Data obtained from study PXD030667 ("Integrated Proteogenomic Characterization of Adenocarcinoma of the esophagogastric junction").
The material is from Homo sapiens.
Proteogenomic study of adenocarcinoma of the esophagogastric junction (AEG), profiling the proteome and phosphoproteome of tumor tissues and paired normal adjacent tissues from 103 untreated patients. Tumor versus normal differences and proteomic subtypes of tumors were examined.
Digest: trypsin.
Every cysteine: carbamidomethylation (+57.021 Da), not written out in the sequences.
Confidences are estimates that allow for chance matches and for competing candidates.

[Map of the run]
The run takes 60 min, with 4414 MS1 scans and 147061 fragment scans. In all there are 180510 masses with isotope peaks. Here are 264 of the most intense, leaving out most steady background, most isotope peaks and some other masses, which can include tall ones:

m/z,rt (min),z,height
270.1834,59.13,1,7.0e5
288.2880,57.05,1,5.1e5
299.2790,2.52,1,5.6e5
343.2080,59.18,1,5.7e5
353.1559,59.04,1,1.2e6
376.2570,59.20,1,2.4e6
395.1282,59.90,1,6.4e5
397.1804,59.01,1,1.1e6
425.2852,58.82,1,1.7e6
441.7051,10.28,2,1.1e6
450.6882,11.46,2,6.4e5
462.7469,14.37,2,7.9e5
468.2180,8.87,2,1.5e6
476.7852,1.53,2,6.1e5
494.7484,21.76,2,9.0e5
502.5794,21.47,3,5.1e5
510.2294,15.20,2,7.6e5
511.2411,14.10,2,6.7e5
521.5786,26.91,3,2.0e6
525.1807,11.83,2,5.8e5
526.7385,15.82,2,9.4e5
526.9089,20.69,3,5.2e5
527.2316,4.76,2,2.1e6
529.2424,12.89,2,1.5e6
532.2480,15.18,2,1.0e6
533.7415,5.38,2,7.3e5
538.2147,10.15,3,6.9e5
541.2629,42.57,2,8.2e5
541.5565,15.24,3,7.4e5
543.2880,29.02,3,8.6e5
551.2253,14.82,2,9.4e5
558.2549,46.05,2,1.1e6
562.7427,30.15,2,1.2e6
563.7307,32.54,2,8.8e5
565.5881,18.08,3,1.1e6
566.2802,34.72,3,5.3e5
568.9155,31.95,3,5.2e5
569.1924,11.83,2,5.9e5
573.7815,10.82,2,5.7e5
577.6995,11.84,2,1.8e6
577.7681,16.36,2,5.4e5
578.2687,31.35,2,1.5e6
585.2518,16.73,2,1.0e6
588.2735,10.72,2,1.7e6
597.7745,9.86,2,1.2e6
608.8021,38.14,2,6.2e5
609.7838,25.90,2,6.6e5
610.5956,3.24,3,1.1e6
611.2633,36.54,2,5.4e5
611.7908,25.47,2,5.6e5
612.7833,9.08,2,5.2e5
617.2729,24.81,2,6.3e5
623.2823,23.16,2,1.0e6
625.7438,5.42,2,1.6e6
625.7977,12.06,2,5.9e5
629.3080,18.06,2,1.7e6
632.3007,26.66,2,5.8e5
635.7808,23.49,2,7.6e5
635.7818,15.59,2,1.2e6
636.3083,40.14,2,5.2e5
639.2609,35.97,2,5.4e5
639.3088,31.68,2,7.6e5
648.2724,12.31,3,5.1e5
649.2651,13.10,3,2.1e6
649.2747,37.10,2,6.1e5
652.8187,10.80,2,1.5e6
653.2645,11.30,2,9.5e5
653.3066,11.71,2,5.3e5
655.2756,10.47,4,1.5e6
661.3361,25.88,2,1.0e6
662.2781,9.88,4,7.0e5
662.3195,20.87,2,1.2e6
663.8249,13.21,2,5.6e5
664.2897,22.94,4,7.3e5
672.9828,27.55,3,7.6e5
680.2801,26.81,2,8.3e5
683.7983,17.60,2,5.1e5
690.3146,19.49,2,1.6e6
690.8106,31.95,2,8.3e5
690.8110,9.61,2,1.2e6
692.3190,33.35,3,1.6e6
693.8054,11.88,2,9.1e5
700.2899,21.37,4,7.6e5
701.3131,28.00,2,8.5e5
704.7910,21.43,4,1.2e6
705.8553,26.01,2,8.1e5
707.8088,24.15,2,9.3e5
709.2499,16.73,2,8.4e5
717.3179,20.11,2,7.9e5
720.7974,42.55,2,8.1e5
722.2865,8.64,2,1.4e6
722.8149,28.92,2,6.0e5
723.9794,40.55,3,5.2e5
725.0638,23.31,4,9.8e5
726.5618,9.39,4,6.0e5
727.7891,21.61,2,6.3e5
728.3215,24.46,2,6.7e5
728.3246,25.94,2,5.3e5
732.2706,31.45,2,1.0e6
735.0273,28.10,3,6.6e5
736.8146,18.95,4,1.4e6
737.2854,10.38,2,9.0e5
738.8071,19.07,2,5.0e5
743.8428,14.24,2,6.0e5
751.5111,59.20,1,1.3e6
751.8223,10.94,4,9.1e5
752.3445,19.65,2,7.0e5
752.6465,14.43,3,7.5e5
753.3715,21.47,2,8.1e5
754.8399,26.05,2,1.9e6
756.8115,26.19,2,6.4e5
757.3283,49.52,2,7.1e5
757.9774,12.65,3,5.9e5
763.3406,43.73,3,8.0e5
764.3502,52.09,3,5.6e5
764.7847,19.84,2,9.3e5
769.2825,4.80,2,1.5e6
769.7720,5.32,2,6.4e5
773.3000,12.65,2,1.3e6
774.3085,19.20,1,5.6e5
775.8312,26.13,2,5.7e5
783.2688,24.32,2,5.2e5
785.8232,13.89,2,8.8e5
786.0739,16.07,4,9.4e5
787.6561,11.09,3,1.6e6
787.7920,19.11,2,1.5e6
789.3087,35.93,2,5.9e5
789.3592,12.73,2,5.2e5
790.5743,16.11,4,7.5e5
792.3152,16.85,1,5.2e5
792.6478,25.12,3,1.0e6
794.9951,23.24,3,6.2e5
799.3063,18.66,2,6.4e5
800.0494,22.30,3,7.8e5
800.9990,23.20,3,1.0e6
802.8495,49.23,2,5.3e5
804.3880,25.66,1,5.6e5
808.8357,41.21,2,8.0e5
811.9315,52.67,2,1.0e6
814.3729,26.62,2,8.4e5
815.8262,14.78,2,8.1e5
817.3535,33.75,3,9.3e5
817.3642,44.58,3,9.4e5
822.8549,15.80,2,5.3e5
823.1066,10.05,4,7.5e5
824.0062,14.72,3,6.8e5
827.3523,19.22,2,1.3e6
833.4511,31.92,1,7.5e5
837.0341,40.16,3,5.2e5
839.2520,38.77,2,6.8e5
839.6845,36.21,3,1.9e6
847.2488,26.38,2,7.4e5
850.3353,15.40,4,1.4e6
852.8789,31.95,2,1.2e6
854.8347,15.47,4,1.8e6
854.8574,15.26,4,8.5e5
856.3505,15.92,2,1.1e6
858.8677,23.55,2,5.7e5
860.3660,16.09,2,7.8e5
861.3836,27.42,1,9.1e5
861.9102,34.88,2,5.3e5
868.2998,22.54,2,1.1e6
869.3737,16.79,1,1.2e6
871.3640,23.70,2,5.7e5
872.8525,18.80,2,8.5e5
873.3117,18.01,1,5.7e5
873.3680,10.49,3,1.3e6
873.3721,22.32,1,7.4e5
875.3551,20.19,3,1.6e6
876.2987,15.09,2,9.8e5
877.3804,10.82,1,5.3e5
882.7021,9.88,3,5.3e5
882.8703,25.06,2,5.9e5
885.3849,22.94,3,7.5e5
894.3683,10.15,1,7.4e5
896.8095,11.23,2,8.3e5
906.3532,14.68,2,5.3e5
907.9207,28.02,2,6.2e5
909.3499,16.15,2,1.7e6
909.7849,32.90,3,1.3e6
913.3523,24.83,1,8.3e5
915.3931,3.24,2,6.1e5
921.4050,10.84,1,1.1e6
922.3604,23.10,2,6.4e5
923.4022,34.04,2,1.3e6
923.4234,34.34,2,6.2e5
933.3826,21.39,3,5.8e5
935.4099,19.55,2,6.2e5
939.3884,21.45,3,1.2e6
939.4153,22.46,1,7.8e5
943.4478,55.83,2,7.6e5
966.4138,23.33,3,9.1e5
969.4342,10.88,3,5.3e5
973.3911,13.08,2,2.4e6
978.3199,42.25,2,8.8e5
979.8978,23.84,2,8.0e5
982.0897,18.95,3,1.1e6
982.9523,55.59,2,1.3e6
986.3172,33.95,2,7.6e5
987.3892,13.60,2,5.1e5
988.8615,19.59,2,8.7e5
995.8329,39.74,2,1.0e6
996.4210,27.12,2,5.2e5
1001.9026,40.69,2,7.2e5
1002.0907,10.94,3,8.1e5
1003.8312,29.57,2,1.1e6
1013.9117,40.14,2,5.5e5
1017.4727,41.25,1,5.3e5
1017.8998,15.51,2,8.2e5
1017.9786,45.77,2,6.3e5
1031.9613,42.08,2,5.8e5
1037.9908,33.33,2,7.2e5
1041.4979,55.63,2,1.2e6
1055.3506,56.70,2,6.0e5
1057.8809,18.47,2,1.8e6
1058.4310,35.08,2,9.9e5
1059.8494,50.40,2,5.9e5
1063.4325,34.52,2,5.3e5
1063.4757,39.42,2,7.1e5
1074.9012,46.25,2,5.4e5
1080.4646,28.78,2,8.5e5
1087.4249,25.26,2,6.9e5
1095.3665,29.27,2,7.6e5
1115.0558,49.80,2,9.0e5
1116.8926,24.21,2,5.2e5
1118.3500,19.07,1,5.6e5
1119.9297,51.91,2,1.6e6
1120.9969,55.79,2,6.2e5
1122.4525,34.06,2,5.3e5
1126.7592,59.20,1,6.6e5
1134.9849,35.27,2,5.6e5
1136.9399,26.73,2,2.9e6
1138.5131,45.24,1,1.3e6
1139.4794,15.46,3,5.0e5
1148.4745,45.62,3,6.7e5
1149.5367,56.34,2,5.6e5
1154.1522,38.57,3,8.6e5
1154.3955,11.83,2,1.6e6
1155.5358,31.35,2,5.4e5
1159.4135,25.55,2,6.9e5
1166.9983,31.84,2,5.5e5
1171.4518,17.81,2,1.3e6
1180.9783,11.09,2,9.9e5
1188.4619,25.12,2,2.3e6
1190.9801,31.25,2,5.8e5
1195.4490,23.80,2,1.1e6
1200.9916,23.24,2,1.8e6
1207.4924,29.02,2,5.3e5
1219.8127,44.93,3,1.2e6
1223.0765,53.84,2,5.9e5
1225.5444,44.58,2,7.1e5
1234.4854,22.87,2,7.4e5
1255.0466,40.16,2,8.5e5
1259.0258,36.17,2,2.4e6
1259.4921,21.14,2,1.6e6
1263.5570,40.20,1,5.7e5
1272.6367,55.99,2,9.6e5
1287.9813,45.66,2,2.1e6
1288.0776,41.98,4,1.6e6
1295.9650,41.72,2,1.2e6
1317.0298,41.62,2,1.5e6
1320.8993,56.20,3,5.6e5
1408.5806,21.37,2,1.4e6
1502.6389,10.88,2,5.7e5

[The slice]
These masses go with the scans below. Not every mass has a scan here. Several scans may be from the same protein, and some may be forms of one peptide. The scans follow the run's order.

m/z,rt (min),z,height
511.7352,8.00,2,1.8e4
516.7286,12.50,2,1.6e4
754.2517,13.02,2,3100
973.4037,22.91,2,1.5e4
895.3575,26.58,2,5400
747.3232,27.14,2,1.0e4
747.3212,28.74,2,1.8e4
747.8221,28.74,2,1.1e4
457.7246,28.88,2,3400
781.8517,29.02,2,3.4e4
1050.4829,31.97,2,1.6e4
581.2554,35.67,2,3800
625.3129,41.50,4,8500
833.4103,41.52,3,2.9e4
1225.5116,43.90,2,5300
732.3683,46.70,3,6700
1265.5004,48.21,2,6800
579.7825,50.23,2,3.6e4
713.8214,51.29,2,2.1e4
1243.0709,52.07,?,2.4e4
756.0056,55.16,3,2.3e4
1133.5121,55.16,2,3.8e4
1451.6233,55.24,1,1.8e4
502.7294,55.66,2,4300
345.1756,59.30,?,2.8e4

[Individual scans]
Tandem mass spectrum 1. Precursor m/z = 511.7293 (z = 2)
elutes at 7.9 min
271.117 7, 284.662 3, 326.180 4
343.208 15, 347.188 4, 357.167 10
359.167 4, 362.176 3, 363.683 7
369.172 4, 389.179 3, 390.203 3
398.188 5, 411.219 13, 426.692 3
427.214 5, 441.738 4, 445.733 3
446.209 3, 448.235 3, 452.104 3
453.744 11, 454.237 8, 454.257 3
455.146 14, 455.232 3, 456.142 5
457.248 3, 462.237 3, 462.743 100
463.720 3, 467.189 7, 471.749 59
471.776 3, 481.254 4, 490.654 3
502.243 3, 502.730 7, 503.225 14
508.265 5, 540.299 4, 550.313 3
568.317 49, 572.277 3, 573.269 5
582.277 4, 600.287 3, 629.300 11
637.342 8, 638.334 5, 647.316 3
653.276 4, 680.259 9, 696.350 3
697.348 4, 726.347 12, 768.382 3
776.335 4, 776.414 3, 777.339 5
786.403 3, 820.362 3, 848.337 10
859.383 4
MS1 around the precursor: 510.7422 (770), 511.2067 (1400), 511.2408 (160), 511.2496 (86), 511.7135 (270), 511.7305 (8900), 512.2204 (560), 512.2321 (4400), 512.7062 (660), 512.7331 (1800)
Assigned peaks: y3 +PAR (343.208) | y5 +PQ (568.317) | y5++ (284.662) | y7++ +RS[Phospho] (446.209) | b3 +MRS[Phospho] (455.146) | b5 +PQ (680.259) | b7 +PA (848.337) | y3-NH3 (326.180) | y4-NH3 (454.237) | y6-H3PO4 (637.342) | b2-NH3 (271.117) | b3-H3PO4 (357.167) | b5-H3PO4 (582.277) | precursor-H3PO4++ (462.743) | precursor-H2O++ (502.730) | precursor-NH3++ (503.225)
Match: MRS[Phospho]PQPAR (near certain, 98%)

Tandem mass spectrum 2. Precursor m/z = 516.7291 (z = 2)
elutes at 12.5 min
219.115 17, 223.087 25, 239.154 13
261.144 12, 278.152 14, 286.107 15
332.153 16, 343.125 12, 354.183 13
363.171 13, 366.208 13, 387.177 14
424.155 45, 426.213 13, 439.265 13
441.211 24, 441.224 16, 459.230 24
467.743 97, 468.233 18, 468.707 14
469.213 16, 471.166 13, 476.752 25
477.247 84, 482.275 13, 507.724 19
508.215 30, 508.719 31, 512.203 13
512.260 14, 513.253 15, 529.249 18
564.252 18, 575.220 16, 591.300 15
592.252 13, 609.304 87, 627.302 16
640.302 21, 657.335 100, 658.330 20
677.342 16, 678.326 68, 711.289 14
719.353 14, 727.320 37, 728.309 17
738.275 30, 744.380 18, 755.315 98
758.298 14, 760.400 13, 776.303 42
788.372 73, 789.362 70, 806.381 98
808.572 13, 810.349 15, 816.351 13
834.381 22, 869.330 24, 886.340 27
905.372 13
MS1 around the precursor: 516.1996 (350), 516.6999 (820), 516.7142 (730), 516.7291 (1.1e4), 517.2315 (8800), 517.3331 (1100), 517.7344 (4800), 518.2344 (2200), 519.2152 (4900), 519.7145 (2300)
Assigned peaks: y2 +MK (278.152) | y3 +Y (441.211) | y4 +A (512.260) | y5 +P (609.304) | y6 +S[Phospho] (776.303) | b3 +KQS[Phospho] (424.155) | b5 +PA (592.252) | b6 +Y (755.315) | b7 +M (886.340) | y6-H3PO4 (678.326) | y6-H2O (758.298) | y7-H3PO4 (806.381) | b2-H2O (239.154) | b5-NH3 (575.220) | b6-H3PO4 (657.335) | b6-NH3 (738.275) | b7-H3PO4 (788.372) | b7-NH3 (869.330) | a5 (564.252) | precursor-H3PO4++ (467.743) | precursor-H2O++ (507.724) | precursor-NH3++ (508.215) | precursor-NH3++ iso1 (508.719)
Match: KQS[Phospho]PAYMK (near certain, 99%)

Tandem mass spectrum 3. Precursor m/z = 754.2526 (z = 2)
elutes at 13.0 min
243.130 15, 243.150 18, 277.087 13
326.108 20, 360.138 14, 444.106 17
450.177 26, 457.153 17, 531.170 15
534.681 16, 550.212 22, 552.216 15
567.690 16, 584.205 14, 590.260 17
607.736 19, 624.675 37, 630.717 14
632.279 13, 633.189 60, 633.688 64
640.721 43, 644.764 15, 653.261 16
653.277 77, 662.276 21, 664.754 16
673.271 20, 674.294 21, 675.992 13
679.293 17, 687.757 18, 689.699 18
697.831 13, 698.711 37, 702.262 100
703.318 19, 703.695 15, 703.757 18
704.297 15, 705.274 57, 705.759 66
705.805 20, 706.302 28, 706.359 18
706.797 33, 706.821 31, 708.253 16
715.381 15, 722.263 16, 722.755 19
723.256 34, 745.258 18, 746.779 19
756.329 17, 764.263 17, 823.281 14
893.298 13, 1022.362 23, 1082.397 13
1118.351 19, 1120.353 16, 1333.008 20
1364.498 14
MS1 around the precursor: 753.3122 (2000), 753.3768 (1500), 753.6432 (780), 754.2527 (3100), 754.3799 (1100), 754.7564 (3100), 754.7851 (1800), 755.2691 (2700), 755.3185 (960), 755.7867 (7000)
Assigned peaks: y3 +CDR (450.177) | y5 +EE (708.253) | y6 +D (823.281) | y8 +QS[Phospho] (1118.351) | y9++ +M[Oxidation] (633.189) | b2 +LE (243.130) | y9-H3PO4++ (584.205) | y9-NH3++ (624.675) | b6-H3PO4 (702.262) | precursor-H3PO4++ (705.274) | precursor-H2O++ (745.258) | y9++ iso1 (633.688)
Match: LEM[Oxidation]QS[Phospho]DEECDR (near certain, 99%)

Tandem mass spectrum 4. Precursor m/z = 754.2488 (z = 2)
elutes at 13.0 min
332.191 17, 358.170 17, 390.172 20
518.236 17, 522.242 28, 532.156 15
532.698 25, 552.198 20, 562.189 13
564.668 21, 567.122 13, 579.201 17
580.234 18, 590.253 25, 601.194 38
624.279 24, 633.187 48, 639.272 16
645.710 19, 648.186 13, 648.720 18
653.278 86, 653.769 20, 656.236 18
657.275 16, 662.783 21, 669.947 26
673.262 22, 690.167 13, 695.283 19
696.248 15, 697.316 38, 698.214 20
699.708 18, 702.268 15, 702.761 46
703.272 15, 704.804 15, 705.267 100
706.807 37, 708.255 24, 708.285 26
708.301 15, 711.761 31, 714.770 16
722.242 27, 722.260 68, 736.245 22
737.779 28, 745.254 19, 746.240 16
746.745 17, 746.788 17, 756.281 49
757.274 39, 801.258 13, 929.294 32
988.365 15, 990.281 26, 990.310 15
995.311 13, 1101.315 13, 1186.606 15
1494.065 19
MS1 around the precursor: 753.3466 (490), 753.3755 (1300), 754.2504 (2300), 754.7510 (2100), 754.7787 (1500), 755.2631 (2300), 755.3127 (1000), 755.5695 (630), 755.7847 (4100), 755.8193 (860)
Assigned peaks: y5 (708.255) | y7 +S[Phospho]D (990.281) | y9++ +M[Oxidation]Q (633.187) | b3 +LEM[Oxidation] (390.172) | b4 +Q (518.236) | b7 +S[Phospho]DE (929.294) | y4-NH3 (562.189) | y8-NH3 (1101.315) | y9-CH4SO++ (601.194) | y10-H3PO4++ (648.720) | b6-H3PO4 (702.268) | precursor-H3PO4++ (705.267) | precursor-CH4SO++ (722.260) | precursor-H2O++ (745.254)
Match: LEM[Oxidation]QS[Phospho]DEECDR (near certain, 99%)

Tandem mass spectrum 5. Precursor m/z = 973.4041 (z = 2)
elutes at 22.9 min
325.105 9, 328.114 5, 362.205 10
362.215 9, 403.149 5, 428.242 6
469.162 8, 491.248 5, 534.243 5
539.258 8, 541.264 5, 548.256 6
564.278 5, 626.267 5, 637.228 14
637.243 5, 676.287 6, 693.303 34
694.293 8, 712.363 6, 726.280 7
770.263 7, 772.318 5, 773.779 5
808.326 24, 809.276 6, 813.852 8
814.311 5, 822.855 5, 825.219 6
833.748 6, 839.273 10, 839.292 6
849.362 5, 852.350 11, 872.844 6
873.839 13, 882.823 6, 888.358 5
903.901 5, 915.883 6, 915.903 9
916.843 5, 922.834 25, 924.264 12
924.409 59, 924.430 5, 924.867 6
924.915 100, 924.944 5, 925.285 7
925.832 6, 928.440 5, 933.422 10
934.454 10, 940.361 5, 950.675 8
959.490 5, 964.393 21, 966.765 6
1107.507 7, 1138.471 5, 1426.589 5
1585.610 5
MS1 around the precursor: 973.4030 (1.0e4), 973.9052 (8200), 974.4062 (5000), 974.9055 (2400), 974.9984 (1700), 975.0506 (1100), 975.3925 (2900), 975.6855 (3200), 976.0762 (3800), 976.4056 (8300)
Assigned peaks: y4 (362.205) | y7 +SED (693.303) | y8 +D (808.326) | y11 +VSL (1107.507) | b5 (637.228) | b7 +SD (839.292) | b10 +VSL (1138.471) | y7-NH3 (676.287) | b3-H2O (403.149) | b5-H3PO4 (539.258) | b13-H2O++ (726.280) | precursor-H3PO4++ (924.409) | precursor-H2O++ (964.393) | precursor-H3PO4++ iso1 (924.915)
Match: RS[Phospho]PTDSDVSLDSEDSGAK (likely, 80%) or RSPT[Phospho]DSDVSLDSEDSGAK (long shot, 10%)
Localization is not certain.

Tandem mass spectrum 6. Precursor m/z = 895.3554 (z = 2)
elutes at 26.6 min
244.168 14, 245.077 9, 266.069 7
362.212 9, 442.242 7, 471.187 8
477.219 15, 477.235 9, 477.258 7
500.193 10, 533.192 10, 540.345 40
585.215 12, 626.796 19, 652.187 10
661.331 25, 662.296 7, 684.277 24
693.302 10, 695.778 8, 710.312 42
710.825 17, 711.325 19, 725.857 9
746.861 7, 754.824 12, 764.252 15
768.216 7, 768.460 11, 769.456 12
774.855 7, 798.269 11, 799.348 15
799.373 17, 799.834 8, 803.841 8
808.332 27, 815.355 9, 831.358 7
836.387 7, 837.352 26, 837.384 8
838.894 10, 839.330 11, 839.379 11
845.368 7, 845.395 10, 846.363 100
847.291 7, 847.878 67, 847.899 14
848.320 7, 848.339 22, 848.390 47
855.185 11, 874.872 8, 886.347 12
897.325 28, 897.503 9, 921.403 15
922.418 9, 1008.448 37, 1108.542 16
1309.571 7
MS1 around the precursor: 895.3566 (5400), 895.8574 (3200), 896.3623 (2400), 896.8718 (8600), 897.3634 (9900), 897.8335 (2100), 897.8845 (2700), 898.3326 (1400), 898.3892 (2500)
Assigned peaks: y5 (477.235) | y7 +SE (693.302) | y8 +D (808.332) | y9 +L (921.403) | y10 +S (1008.448) | y13 +SDV (1309.571) | y15-NH3++ (754.824) | b6-H3PO4 (585.215) | b7-H3PO4 (684.277) | b7-H2O (764.252) | precursor-H3PO4++ (846.363) | precursor-H2O++ (886.347)
Match: S[Phospho]PTDSDVSLDSEDSGAK (very likely, 85%)

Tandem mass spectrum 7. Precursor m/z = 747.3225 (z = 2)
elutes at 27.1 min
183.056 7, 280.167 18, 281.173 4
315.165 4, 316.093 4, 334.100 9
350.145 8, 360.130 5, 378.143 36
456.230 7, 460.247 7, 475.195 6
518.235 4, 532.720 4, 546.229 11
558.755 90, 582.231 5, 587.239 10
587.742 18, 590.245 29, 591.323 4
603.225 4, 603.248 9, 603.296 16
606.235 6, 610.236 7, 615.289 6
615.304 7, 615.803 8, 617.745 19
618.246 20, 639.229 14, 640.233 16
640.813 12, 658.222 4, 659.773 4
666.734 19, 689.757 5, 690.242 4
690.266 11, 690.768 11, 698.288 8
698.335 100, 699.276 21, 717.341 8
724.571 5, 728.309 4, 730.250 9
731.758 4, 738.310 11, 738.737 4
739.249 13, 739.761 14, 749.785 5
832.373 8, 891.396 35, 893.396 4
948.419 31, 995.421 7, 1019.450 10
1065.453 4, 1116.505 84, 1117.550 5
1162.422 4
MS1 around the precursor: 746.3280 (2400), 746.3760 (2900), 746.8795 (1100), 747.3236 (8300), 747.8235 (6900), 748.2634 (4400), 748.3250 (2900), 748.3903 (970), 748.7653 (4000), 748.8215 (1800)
Assigned peaks: y4 (460.247) | y8 (891.396) | y9 +G (948.419) | y10 +A (1019.450) | y11 +P (1116.505) | y11++ (558.755) | y12++ +L (615.304) | b3 +S[Phospho]PL (378.143) | b4 +P (475.195) | b5 +A (546.229) | b6 +G (603.248) | b3-H3PO4 (280.167) | b3-H2O (360.130) | a3 (350.145) | a5 (518.235) | precursor-H3PO4++ (698.335) | precursor-H2O++ (738.310) | y12++ iso1 (615.803)
Match: S[Phospho]PLPAGPSSCTSPR (very likely, 90%)

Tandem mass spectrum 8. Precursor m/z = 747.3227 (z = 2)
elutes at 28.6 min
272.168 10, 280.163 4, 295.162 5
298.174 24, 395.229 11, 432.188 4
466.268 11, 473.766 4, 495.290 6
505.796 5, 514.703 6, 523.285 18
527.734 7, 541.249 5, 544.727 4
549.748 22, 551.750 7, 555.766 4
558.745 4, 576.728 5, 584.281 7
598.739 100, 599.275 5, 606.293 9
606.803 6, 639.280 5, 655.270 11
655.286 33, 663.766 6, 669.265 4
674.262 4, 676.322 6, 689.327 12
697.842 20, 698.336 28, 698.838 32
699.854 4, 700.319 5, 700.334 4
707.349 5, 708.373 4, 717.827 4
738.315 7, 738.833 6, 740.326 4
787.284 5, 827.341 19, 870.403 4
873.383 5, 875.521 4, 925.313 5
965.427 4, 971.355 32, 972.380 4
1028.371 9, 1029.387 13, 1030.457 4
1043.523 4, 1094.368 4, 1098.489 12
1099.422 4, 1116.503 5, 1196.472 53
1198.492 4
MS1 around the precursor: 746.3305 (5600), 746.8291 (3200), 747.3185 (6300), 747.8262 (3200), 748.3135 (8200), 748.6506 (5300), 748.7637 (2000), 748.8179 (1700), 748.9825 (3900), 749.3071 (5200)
Assigned peaks: y2 +PR (272.168) | y6 (787.284) | y8 +PS (971.355) | y9 +G (1028.371) | y9++ (514.703) | y10 +A (1099.422) | y11 +P (1196.472) | y11++ (598.739) | y12++ +L (655.286) | b3 +SPL (298.174) | b4 +P (395.229) | b5 +A (466.268) | b6 +G (523.285) | y8-H3PO4 (873.383) | y11-H3PO4 (1098.489) | y11-H3PO4++ (549.748) | y12-H3PO4++ (606.293) | b3-H2O (280.163) | a6 (495.290) | precursor-H3PO4++ (698.336) | precursor-H2O++ (738.315) | precursor-H3PO4++ iso1 (698.838)
Match: SPLPAGPSSCTS[Phospho]PR (likely, 80%) or SPLPAGPSS[Phospho]CTSPR (long shot, 10%) or SPLPAGPSSCT[Phospho]SPR (long shot, 5%)
Localization is not certain.

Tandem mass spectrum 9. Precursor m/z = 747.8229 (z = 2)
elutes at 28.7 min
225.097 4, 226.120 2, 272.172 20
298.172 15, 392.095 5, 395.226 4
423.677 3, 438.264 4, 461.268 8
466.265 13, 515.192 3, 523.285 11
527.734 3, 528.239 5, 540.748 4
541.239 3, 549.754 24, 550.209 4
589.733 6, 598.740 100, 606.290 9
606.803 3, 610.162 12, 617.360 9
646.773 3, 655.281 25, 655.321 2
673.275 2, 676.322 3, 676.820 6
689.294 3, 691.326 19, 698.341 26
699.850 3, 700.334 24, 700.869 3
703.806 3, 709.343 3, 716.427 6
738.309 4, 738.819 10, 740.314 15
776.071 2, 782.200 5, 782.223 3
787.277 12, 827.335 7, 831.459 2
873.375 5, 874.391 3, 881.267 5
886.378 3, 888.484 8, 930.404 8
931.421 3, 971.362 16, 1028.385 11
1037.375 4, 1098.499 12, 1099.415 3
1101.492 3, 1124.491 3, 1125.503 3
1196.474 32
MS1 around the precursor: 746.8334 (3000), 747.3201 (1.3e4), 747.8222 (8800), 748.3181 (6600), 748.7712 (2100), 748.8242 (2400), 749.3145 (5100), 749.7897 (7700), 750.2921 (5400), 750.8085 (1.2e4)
Assigned peaks: y2 +PR (272.172) | y6 (787.277) | y8 +PS (971.362) | y9 +G (1028.385) | y10 +A (1099.415) | y10++ (550.209) | y11 +P (1196.474) | y11++ (598.740) | y12++ +L (655.281) | y13++ +P (703.806) | b3 +SPL (298.172) | b4 +P (395.226) | b5 +A (466.265) | b6 +G (523.285) | y6-H3PO4 (689.294) | y8-H3PO4 (873.375) | y9-H3PO4 (930.404) | y11-H3PO4 (1098.499) | y11-H3PO4++ (549.754) | y11-H2O++ (589.733) | y12-H3PO4++ (606.290) | y12-NH3++ (646.773) | b12-H3PO4 (1124.491) | precursor-H3PO4++ (698.341) | precursor-H2O++ (738.309) | precursor-NH3++ (738.819) | b12-H3PO4 iso1 (1125.503)
Match: SPLPAGPSSCTS[Phospho]PR with an M+1 precursor (very likely, 85%) or SPLPAGPSS[Phospho]CTSPR with an M+1 precursor (long shot, 5%)
Localization is not certain.

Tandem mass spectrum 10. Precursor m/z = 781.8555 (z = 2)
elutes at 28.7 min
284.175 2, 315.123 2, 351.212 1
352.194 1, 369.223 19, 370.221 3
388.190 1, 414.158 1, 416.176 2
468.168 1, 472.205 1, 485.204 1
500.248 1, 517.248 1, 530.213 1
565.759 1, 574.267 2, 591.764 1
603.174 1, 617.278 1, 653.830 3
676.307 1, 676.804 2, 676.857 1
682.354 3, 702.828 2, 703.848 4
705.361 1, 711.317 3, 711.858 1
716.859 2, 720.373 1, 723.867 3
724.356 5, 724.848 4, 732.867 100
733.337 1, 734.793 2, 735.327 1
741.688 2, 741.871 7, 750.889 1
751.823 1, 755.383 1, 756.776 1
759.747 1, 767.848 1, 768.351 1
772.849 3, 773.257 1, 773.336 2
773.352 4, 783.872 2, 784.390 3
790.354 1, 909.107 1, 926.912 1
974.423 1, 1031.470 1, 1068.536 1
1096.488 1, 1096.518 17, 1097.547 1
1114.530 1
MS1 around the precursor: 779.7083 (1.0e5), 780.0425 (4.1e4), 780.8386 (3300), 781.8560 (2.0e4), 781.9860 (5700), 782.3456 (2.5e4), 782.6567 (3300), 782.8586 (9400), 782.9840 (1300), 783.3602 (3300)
Assigned peaks: y3 +PPR (369.223) | y8++ (517.248) | y9++ +N (574.267) | y12++ +GAE (702.828) | b5 (416.176) | b6 +N (530.213) | y3-H2O (351.212) | y3-NH3 (352.194) | y6-H3PO4 (682.354) | y9-NH3++ (565.759) | y12-H3PO4++ (653.830) | b11-H3PO4 (1096.518) | precursor-H3PO4++ (732.867) | precursor-H2O++ (772.849) | precursor-NH3++ (773.352)
Match: SAGAENPRPFS[Phospho]PPR (very likely, 90%)

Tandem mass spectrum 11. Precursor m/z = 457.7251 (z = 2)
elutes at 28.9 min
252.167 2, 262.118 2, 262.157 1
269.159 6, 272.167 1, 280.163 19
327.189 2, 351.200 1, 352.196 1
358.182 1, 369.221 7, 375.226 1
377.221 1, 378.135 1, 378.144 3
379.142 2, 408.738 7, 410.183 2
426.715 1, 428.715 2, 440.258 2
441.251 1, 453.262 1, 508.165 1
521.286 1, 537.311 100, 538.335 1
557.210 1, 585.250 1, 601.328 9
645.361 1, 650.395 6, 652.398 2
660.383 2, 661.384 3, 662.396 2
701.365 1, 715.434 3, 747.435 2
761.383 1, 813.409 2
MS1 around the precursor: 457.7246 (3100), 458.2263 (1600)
Assigned peaks: y2 +PR (272.167) | y3 +P (369.221) | y4 +A (440.258) | y5 +P (537.311) | y5++ (269.159) | y6 +L (650.395) | y7 +P (747.435) | b3 +S[Phospho]PL (378.144) | y3-NH3 (352.196) | b3-H3PO4 (280.163) | b4-H3PO4 (377.221) | precursor-H3PO4++ (408.738)
Match: S[Phospho]PLPAPPR (near certain, 99%)

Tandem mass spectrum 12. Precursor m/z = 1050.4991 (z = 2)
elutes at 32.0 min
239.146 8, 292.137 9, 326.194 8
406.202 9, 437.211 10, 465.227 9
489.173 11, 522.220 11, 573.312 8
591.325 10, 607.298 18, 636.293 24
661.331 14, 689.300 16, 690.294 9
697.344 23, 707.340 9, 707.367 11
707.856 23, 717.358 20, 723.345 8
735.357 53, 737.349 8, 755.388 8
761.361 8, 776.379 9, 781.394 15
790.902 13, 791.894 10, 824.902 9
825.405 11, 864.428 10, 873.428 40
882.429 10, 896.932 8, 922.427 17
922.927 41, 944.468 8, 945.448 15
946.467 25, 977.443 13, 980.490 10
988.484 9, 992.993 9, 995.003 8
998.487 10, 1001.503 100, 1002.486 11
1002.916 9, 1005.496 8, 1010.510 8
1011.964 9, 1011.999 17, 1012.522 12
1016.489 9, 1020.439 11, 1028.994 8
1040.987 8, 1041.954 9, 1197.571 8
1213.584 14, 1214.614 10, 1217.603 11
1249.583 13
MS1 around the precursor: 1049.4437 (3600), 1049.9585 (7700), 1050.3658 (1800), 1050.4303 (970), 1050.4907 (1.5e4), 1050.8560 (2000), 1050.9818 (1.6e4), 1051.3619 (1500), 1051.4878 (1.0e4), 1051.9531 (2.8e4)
Assigned peaks: y7 (776.379) | y9 +PA (944.468) | y12 +PTA (1213.584) | y12++ (607.298) | y18++ (922.427) | y10-NH3 (998.487) | y13-NH3++ (689.300) | y14-H3PO4++ (697.344) | y16-H3PO4++ (781.394) | y17-H3PO4++ (824.902) | y18-H3PO4++ (873.428) | y19-H2O++ (977.443) | b2-H2O (239.146) | b6-H2O (591.325) | precursor-H3PO4++ (1001.503) | y17-H3PO4++ iso1 (825.405)
Match: KQPSPAPT[Phospho]PTAPAGAACLER (toss-up, 55%) or KQPS[Phospho]PAPTPTAPAGAACLER (long shot, 30%)
Localization is not certain.

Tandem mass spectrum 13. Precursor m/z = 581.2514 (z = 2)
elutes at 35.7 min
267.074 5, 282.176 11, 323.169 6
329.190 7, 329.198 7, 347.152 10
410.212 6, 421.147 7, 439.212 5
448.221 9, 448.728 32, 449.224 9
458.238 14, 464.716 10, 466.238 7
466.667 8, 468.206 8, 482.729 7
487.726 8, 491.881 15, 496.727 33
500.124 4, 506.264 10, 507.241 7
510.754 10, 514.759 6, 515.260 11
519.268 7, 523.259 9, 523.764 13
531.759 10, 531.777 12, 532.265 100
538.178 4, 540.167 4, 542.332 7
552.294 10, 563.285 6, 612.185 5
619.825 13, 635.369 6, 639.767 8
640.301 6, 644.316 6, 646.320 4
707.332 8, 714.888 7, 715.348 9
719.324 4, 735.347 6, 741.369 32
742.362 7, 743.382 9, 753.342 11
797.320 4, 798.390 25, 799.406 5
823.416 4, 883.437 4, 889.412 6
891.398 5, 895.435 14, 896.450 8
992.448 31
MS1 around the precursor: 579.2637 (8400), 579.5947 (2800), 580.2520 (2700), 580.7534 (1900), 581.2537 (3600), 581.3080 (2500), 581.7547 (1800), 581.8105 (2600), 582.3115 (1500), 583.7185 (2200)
Assigned peaks: y3 +PGR (329.190) | y4 +E (458.238) | y5 +W (644.316) | y6 +P (741.369) | y7 +G (798.390) | y8 +P (895.435) | y8++ (448.221) | b2 +VS[Phospho] (267.074) | b4 +PG (421.147) | y8-H2O++ (439.212) | y9-H3PO4++ (482.729) | b4-H3PO4 (323.169) | b7-H3PO4 (735.347) | b9-H3PO4 (889.412) | precursor-H3PO4++ (532.265)
Match: VS[Phospho]PGPWEPGR (near certain, 99%)

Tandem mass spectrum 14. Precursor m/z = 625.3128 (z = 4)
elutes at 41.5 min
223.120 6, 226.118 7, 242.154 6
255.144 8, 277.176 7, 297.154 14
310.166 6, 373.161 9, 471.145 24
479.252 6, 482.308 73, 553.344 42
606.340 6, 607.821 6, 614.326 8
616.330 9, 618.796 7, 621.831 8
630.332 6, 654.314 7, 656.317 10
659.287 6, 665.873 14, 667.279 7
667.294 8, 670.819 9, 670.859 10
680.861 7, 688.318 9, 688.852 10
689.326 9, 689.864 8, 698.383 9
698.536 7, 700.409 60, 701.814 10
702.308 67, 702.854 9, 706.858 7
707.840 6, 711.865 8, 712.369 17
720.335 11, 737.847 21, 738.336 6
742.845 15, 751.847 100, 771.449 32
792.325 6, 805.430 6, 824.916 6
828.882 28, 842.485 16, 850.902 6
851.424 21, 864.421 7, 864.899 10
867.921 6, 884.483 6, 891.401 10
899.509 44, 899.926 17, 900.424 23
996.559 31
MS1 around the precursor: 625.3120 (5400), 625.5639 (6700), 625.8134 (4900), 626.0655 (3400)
Assigned peaks: y4 (482.308) | y5 +A (553.344) | y5++ (277.176) | y6 +F (700.409) | y7 +A (771.449) | y8 +A (842.485) | y9 +G (899.509) | y10 +P (996.559) | b3 +M[Oxidation]RS[Phospho] (471.145) | b13++ (702.308) | b14++ +V (751.847) | b16++ +PG (828.882) | b18++ +AA (899.926) | y2-NH3 (255.144) | b3-H3PO4 (373.161) | b14-H3PO4++ (702.854) | b14-H2O++ (742.845) | b18-NH3++ (891.401) | internal PQ (226.118) | internal QPA (297.154) | b18++ iso1 (900.424)
Match: M[Oxidation]RS[Phospho]PQPARPGSAAVPGAAFAPIPR (very likely, 90%)

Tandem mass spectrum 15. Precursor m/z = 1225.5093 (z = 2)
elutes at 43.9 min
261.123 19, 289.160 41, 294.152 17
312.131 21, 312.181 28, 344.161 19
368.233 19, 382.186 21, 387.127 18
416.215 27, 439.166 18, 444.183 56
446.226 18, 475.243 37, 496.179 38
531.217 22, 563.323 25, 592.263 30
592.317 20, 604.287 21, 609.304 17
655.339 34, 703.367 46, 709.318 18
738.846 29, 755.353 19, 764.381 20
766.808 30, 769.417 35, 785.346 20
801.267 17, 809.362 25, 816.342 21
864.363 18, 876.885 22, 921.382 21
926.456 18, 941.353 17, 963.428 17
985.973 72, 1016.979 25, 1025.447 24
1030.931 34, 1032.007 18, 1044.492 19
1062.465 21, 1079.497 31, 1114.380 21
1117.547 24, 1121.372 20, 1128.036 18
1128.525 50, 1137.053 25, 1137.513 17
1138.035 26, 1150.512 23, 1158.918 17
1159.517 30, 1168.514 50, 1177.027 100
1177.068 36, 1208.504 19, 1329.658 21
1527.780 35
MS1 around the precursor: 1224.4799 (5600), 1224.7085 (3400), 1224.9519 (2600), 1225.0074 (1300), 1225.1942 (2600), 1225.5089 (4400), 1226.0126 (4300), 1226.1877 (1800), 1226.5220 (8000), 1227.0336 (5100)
Assigned peaks: y2 +NR (289.160) | y12 (1329.658) | b5 (496.179) | b10 (1121.372) | y19-NH3++ (1062.465) | y20-H3PO4++ (1079.497)
Match: GHDEGSS[Phospho]LEEPLIESSEVADNR (long shot, 35%) or GHDEGS[Phospho]SLEEPLIESSEVADNR (long shot, 25%)
Localization is not certain.

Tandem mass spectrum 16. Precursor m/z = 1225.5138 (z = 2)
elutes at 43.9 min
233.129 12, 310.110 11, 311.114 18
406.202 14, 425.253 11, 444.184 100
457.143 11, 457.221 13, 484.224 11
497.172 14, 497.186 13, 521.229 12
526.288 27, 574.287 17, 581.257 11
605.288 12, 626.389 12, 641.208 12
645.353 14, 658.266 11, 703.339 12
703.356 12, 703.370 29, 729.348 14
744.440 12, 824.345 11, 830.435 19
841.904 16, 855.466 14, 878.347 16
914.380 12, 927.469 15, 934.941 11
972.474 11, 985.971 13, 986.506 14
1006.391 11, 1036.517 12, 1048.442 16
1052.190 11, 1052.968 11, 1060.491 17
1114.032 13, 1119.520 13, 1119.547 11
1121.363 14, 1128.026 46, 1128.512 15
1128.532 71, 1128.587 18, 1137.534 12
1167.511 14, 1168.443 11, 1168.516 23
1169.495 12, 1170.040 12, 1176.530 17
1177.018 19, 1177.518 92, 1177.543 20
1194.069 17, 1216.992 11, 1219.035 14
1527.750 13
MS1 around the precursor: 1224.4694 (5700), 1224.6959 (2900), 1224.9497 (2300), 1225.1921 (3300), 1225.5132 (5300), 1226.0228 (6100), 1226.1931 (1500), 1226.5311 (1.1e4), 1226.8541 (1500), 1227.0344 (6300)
Assigned peaks: y5 (574.287) | y10 (1119.520) | b3 +GHD (310.110) | b10 (1121.363) | y15-H2O++ (841.904) | precursor-NH3++ (1216.992)
Match: GHDEGSS[Phospho]LEEPLIESSEVADNR (long shot, 30%) or GHDEGS[Phospho]SLEEPLIESSEVADNR (long shot, 30%)
Localization is not certain.

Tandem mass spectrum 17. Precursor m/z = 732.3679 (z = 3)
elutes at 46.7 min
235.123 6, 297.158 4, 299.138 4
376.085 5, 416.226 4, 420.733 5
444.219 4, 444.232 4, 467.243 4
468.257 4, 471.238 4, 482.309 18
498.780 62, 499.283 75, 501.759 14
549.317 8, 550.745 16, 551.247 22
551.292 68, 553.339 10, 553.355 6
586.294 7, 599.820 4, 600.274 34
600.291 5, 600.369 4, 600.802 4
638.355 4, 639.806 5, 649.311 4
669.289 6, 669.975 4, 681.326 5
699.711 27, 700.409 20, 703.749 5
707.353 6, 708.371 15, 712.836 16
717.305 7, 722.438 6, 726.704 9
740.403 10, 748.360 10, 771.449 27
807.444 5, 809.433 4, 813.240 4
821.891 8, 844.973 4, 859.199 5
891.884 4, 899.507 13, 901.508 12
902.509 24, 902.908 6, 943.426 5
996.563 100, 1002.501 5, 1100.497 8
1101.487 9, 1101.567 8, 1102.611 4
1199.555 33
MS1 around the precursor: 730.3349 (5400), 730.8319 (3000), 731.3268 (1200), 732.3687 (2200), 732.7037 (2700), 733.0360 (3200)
Against scan 14, this peptide measures about 303.14 Da lighter. The peaks in common include that scan's y4, y5, y6, y7, y9 and y10. Shifted by that mass, divided by the ion's charge: scan 14's b13++ to 550.745 (b11++ here), b14++ to 600.274 (b12++ here), b18++ to 748.360 (b16++ here).
Assigned peaks: y4 (482.309) | y5 +A (553.339) | y6 +F (700.409) | y7 +A (771.449) | y9 +GA (899.507) | y10 +P (996.563) | y10++ (498.780) | b6 (717.305) | b11 (1100.497) | b11++ (550.745) | b12 +V (1199.555) | b12++ (600.274) | b15++ +PGA (712.836) | b16++ +A (748.360) | b17++ +F (821.891) | y17-NH3++ (809.433) | y18-NH3++ (844.973) | b3-NH3 (376.085) | b11-H3PO4 (1002.501) | b11-H3PO4++ (501.759) | b12-H3PO4 (1101.567) | b12-H3PO4++ (551.292) | b13-H3PO4++ (599.820) | b13-H2O++ (639.806) | precursor-H3PO4+++ (699.711) | precursor-NH3+++ (726.704) | internal QPA (297.158) | y10++ iso1 (499.283)
Match: S[Phospho]PQPARPGSAAVPGAAFAPIPR (very likely, 90%)

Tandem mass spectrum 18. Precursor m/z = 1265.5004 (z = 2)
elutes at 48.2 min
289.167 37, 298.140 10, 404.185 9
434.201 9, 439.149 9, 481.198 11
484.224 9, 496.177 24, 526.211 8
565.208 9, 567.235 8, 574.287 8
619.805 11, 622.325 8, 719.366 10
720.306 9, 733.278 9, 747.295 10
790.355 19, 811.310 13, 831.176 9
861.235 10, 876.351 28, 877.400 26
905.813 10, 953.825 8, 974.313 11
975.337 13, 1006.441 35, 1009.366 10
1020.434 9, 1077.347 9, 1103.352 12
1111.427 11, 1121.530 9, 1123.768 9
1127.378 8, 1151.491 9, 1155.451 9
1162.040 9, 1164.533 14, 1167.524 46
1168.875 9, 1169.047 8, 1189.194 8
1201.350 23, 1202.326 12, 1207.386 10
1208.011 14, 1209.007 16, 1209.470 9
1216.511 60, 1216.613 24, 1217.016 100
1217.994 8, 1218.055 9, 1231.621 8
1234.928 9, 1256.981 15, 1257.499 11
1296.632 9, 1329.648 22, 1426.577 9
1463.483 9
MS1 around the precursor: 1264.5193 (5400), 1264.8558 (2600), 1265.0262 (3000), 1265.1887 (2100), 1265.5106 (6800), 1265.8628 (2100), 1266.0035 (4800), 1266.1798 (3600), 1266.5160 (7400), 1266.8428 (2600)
Assigned peaks: y2 +NR (289.167) | y3 +D (404.185) | y5 +VA (574.287) | y7 +SE (790.355) | y8 +S (877.400) | y9 +E (1006.441) | y12 +PLI (1329.648) | b4 (439.149) | b5 +G (496.177) | b10 (1201.350) | b6-H3PO4 (565.208) | b9-H3PO4 (974.313) | b10-H3PO4 (1103.352) | b13-H3PO4 (1426.577) | precursor-H3PO4++ (1216.511) | precursor-NH3++ (1256.981) | precursor-H3PO4++ iso1 (1217.016)
Match: GHDEGS[Phospho]S[Phospho]LEEPLIESSEVADNR (near certain, 98%)

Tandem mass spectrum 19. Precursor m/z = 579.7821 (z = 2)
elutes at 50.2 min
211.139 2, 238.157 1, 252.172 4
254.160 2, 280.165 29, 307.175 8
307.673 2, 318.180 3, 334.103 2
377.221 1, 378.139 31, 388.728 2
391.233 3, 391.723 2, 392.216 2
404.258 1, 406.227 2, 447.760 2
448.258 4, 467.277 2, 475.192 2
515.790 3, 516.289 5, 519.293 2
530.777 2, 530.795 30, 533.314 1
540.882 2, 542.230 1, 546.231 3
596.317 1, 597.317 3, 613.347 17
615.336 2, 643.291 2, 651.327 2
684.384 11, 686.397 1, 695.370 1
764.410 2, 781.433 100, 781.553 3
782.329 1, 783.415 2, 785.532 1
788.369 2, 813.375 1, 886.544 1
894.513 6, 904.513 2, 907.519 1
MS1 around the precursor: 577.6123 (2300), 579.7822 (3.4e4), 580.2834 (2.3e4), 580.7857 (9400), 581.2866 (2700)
Compared with scan 11, this peptide measures about 244.11 Da heavier. The peaks in common include scan 11's b3. Moved by the same mass: scan 11's y2 to 516.289 (y4 here), y3 to 613.347 (y5 here), y4 to 684.384 (y6 here), y5 to 781.433 (y7 here), y6 to 894.513 (y8 here).
Assigned peaks: y4 (516.289) | y5 +P (613.347) | y5++ (307.175) | y6 +A (684.384) | y7 +P (781.433) | y8 +L (894.513) | y8++ (447.760) | b3 +S[Phospho]PL (378.139) | b4 +P (475.192) | b5 +A (546.231) | b6 +P (643.291) | y5-NH3 (596.317) | y7-NH3 (764.410) | b3-H3PO4 (280.165) | b4-H3PO4 (377.221) | b5-H3PO4 (448.258) | precursor-H3PO4++ (530.795) | internal PR (254.160)
Match: S[Phospho]PLPAPPRPF (near certain, 99%)

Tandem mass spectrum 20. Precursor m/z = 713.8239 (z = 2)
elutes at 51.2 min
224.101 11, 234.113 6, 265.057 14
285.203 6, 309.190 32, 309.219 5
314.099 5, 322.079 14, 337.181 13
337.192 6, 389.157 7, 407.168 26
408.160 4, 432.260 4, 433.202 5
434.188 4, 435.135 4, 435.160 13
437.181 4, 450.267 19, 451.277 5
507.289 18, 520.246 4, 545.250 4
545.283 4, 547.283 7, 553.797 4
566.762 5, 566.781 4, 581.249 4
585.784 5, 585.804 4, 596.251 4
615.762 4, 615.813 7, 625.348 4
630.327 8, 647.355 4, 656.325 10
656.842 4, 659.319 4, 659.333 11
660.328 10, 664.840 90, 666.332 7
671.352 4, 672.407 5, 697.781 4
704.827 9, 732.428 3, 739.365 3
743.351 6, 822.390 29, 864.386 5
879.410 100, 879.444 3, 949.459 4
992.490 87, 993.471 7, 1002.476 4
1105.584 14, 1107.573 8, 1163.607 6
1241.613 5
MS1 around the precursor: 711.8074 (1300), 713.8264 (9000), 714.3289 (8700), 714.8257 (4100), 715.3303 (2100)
Assigned peaks: y4 (545.283) | y5 +N (659.333) | y6 +Y (822.390) | y7 +G (879.410) | y8 +L (992.490) | y9 +I (1105.584) | y11++ +PG (630.327) | b2 +S[Phospho]P (265.057) | b3 +G (322.079) | b4 +I (435.160) | b3-H3PO4 (224.101) | b5-H3PO4 (450.267) | b6-H3PO4 (507.289) | a4 (407.168) | precursor-H3PO4++ (664.840) | precursor-H2O++ (704.827)
Match: S[Phospho]PGILGYNICPR (near certain, 99%)

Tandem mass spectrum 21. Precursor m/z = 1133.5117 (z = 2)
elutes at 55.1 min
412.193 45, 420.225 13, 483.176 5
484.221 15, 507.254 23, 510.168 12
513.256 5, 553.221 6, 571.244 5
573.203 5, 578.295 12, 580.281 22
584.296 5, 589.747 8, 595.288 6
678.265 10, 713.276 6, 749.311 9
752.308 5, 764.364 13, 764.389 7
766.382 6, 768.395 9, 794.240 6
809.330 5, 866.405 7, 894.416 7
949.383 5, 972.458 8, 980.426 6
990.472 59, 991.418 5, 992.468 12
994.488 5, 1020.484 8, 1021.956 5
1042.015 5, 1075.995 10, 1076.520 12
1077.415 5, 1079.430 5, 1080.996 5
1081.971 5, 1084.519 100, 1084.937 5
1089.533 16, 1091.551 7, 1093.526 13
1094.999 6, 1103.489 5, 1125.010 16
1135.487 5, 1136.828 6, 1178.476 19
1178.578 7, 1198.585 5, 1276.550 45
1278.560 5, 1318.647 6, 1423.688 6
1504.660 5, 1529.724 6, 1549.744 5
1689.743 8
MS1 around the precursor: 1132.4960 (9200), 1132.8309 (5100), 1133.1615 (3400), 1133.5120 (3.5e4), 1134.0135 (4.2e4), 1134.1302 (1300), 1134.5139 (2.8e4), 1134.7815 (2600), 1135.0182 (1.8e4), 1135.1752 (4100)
Assigned peaks: y3 +CLK (420.225) | y4 +S (507.254) | y5 +A (578.295) | y6 +W (764.364) | y8 +PE (990.472) | y9 +V (1089.533) | y19++ (1075.995) | b4 (510.168) | b6 +PA (678.265) | b7 +A (749.311) | b9 +AE (949.383) | b12 +EVV (1276.550) | y8-H2O (972.458) | b4-H3PO4 (412.193) | b6-H3PO4 (580.281) | b10-H3PO4 (980.426) | b12-H3PO4 (1178.578) | precursor-H3PO4++ (1084.519) | precursor-NH3++ (1125.010) | internal PEWAS (571.244)
Match: DRAS[Phospho]PAAAEEVVPEWASCLK (near certain, 99%)

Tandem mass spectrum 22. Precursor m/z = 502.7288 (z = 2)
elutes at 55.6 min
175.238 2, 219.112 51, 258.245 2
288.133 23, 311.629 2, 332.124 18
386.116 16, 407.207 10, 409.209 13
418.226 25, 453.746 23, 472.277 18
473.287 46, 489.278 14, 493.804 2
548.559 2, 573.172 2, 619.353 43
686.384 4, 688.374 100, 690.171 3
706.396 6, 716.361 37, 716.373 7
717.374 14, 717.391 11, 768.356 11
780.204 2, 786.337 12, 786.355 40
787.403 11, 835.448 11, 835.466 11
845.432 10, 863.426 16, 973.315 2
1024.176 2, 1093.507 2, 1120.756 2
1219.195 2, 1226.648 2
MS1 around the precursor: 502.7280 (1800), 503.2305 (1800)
Assigned peaks: y5 (619.353) | y6 +S[Phospho] (786.355) | b2 +AF (219.112) | b3 +S[Phospho] (386.116) | y6-H3PO4 (688.374) | y6-H2O (768.356) | y7-H3PO4 (835.448) | y7-H3PO4++ (418.226) | b3-H3PO4 (288.133) | precursor-H3PO4++ (453.746)
Match: AFS[Phospho]FSLPR (toss-up, 45%)

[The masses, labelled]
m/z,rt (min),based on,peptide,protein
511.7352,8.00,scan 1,MRS[Phospho]PQPAR,SYNPO
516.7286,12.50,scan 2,KQS[Phospho]PAYMK,IKZF2
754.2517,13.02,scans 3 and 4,LEM[Oxidation]QS[Phospho]DEECDR,IKZF2
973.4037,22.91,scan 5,RS[Phospho]PTDSDVSLDSEDSGAK (site uncertain),SYNPO
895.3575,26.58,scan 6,S[Phospho]PTDSDVSLDSEDSGAK,SYNPO
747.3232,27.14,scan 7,S[Phospho]PLPAGPSSCTSPR,SYNPO
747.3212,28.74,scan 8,SPLPAGPSSCTS[Phospho]PR (site uncertain),SYNPO
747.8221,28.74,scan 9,SPLPAGPSSCTS[Phospho]PR with an M+1 precursor (site uncertain),SYNPO
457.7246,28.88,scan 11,S[Phospho]PLPAPPR,SYNPO (or a close relative)
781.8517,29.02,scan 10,SAGAENPRPFS[Phospho]PPR,SYNPO
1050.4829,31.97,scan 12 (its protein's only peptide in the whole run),KQPSPAPT[Phospho]PTAPAGAACLER (site uncertain),BACH2 (rests on one peptide)
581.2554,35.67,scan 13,VS[Phospho]PGPWEPGR,SYNPO
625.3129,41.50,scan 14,M[Oxidation]RS[Phospho]PQPARPGSAAVPGAAFAPIPR,SYNPO
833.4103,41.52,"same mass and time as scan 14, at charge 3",M[Oxidation]RS[Phospho]PQPARPGSAAVPGAAFAPIPR,SYNPO
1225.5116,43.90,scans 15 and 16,GHDEGSS[Phospho]LEEPLIESSEVADNR (only a guess),"IKZF2, if the peptide is right"
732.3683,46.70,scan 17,S[Phospho]PQPARPGSAAVPGAAFAPIPR,SYNPO
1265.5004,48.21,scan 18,GHDEGS[Phospho]S[Phospho]LEEPLIESSEVADNR,IKZF2
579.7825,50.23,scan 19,S[Phospho]PLPAPPRPF,SYNPO
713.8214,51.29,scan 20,S[Phospho]PGILGYNICPR,SYNPO
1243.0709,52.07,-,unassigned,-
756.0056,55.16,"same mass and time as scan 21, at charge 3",DRAS[Phospho]PAAAEEVVPEWASCLK,SYNPO (or a close relative)
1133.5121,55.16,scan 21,DRAS[Phospho]PAAAEEVVPEWASCLK,SYNPO (or a close relative)
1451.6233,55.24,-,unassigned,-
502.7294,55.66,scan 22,AFS[Phospho]FSLPR (only a guess),-
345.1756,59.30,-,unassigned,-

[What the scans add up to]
- Scans 1, 5, 6, 7, 8, 9, 10, 11, 13, 14, 17, 19, 20 and 21: 12 peptides of Isoform 2 of Synaptopodin (SYNPO, Q8N3V7-2). These scans cover residues 438-457, 703-712, 774-787, 802-849 and 853-882 of its 903 residues. 2 of the peptides could also come from a close relative.
- Scans 2, 3, 4 and 18: 3 peptides of Zinc finger protein Helios (IKZF2, Q9UKS7). These scans cover residues 52-62, 73-94 and 431-438 of its 526 residues. Scans 15 and 16 may belong here too.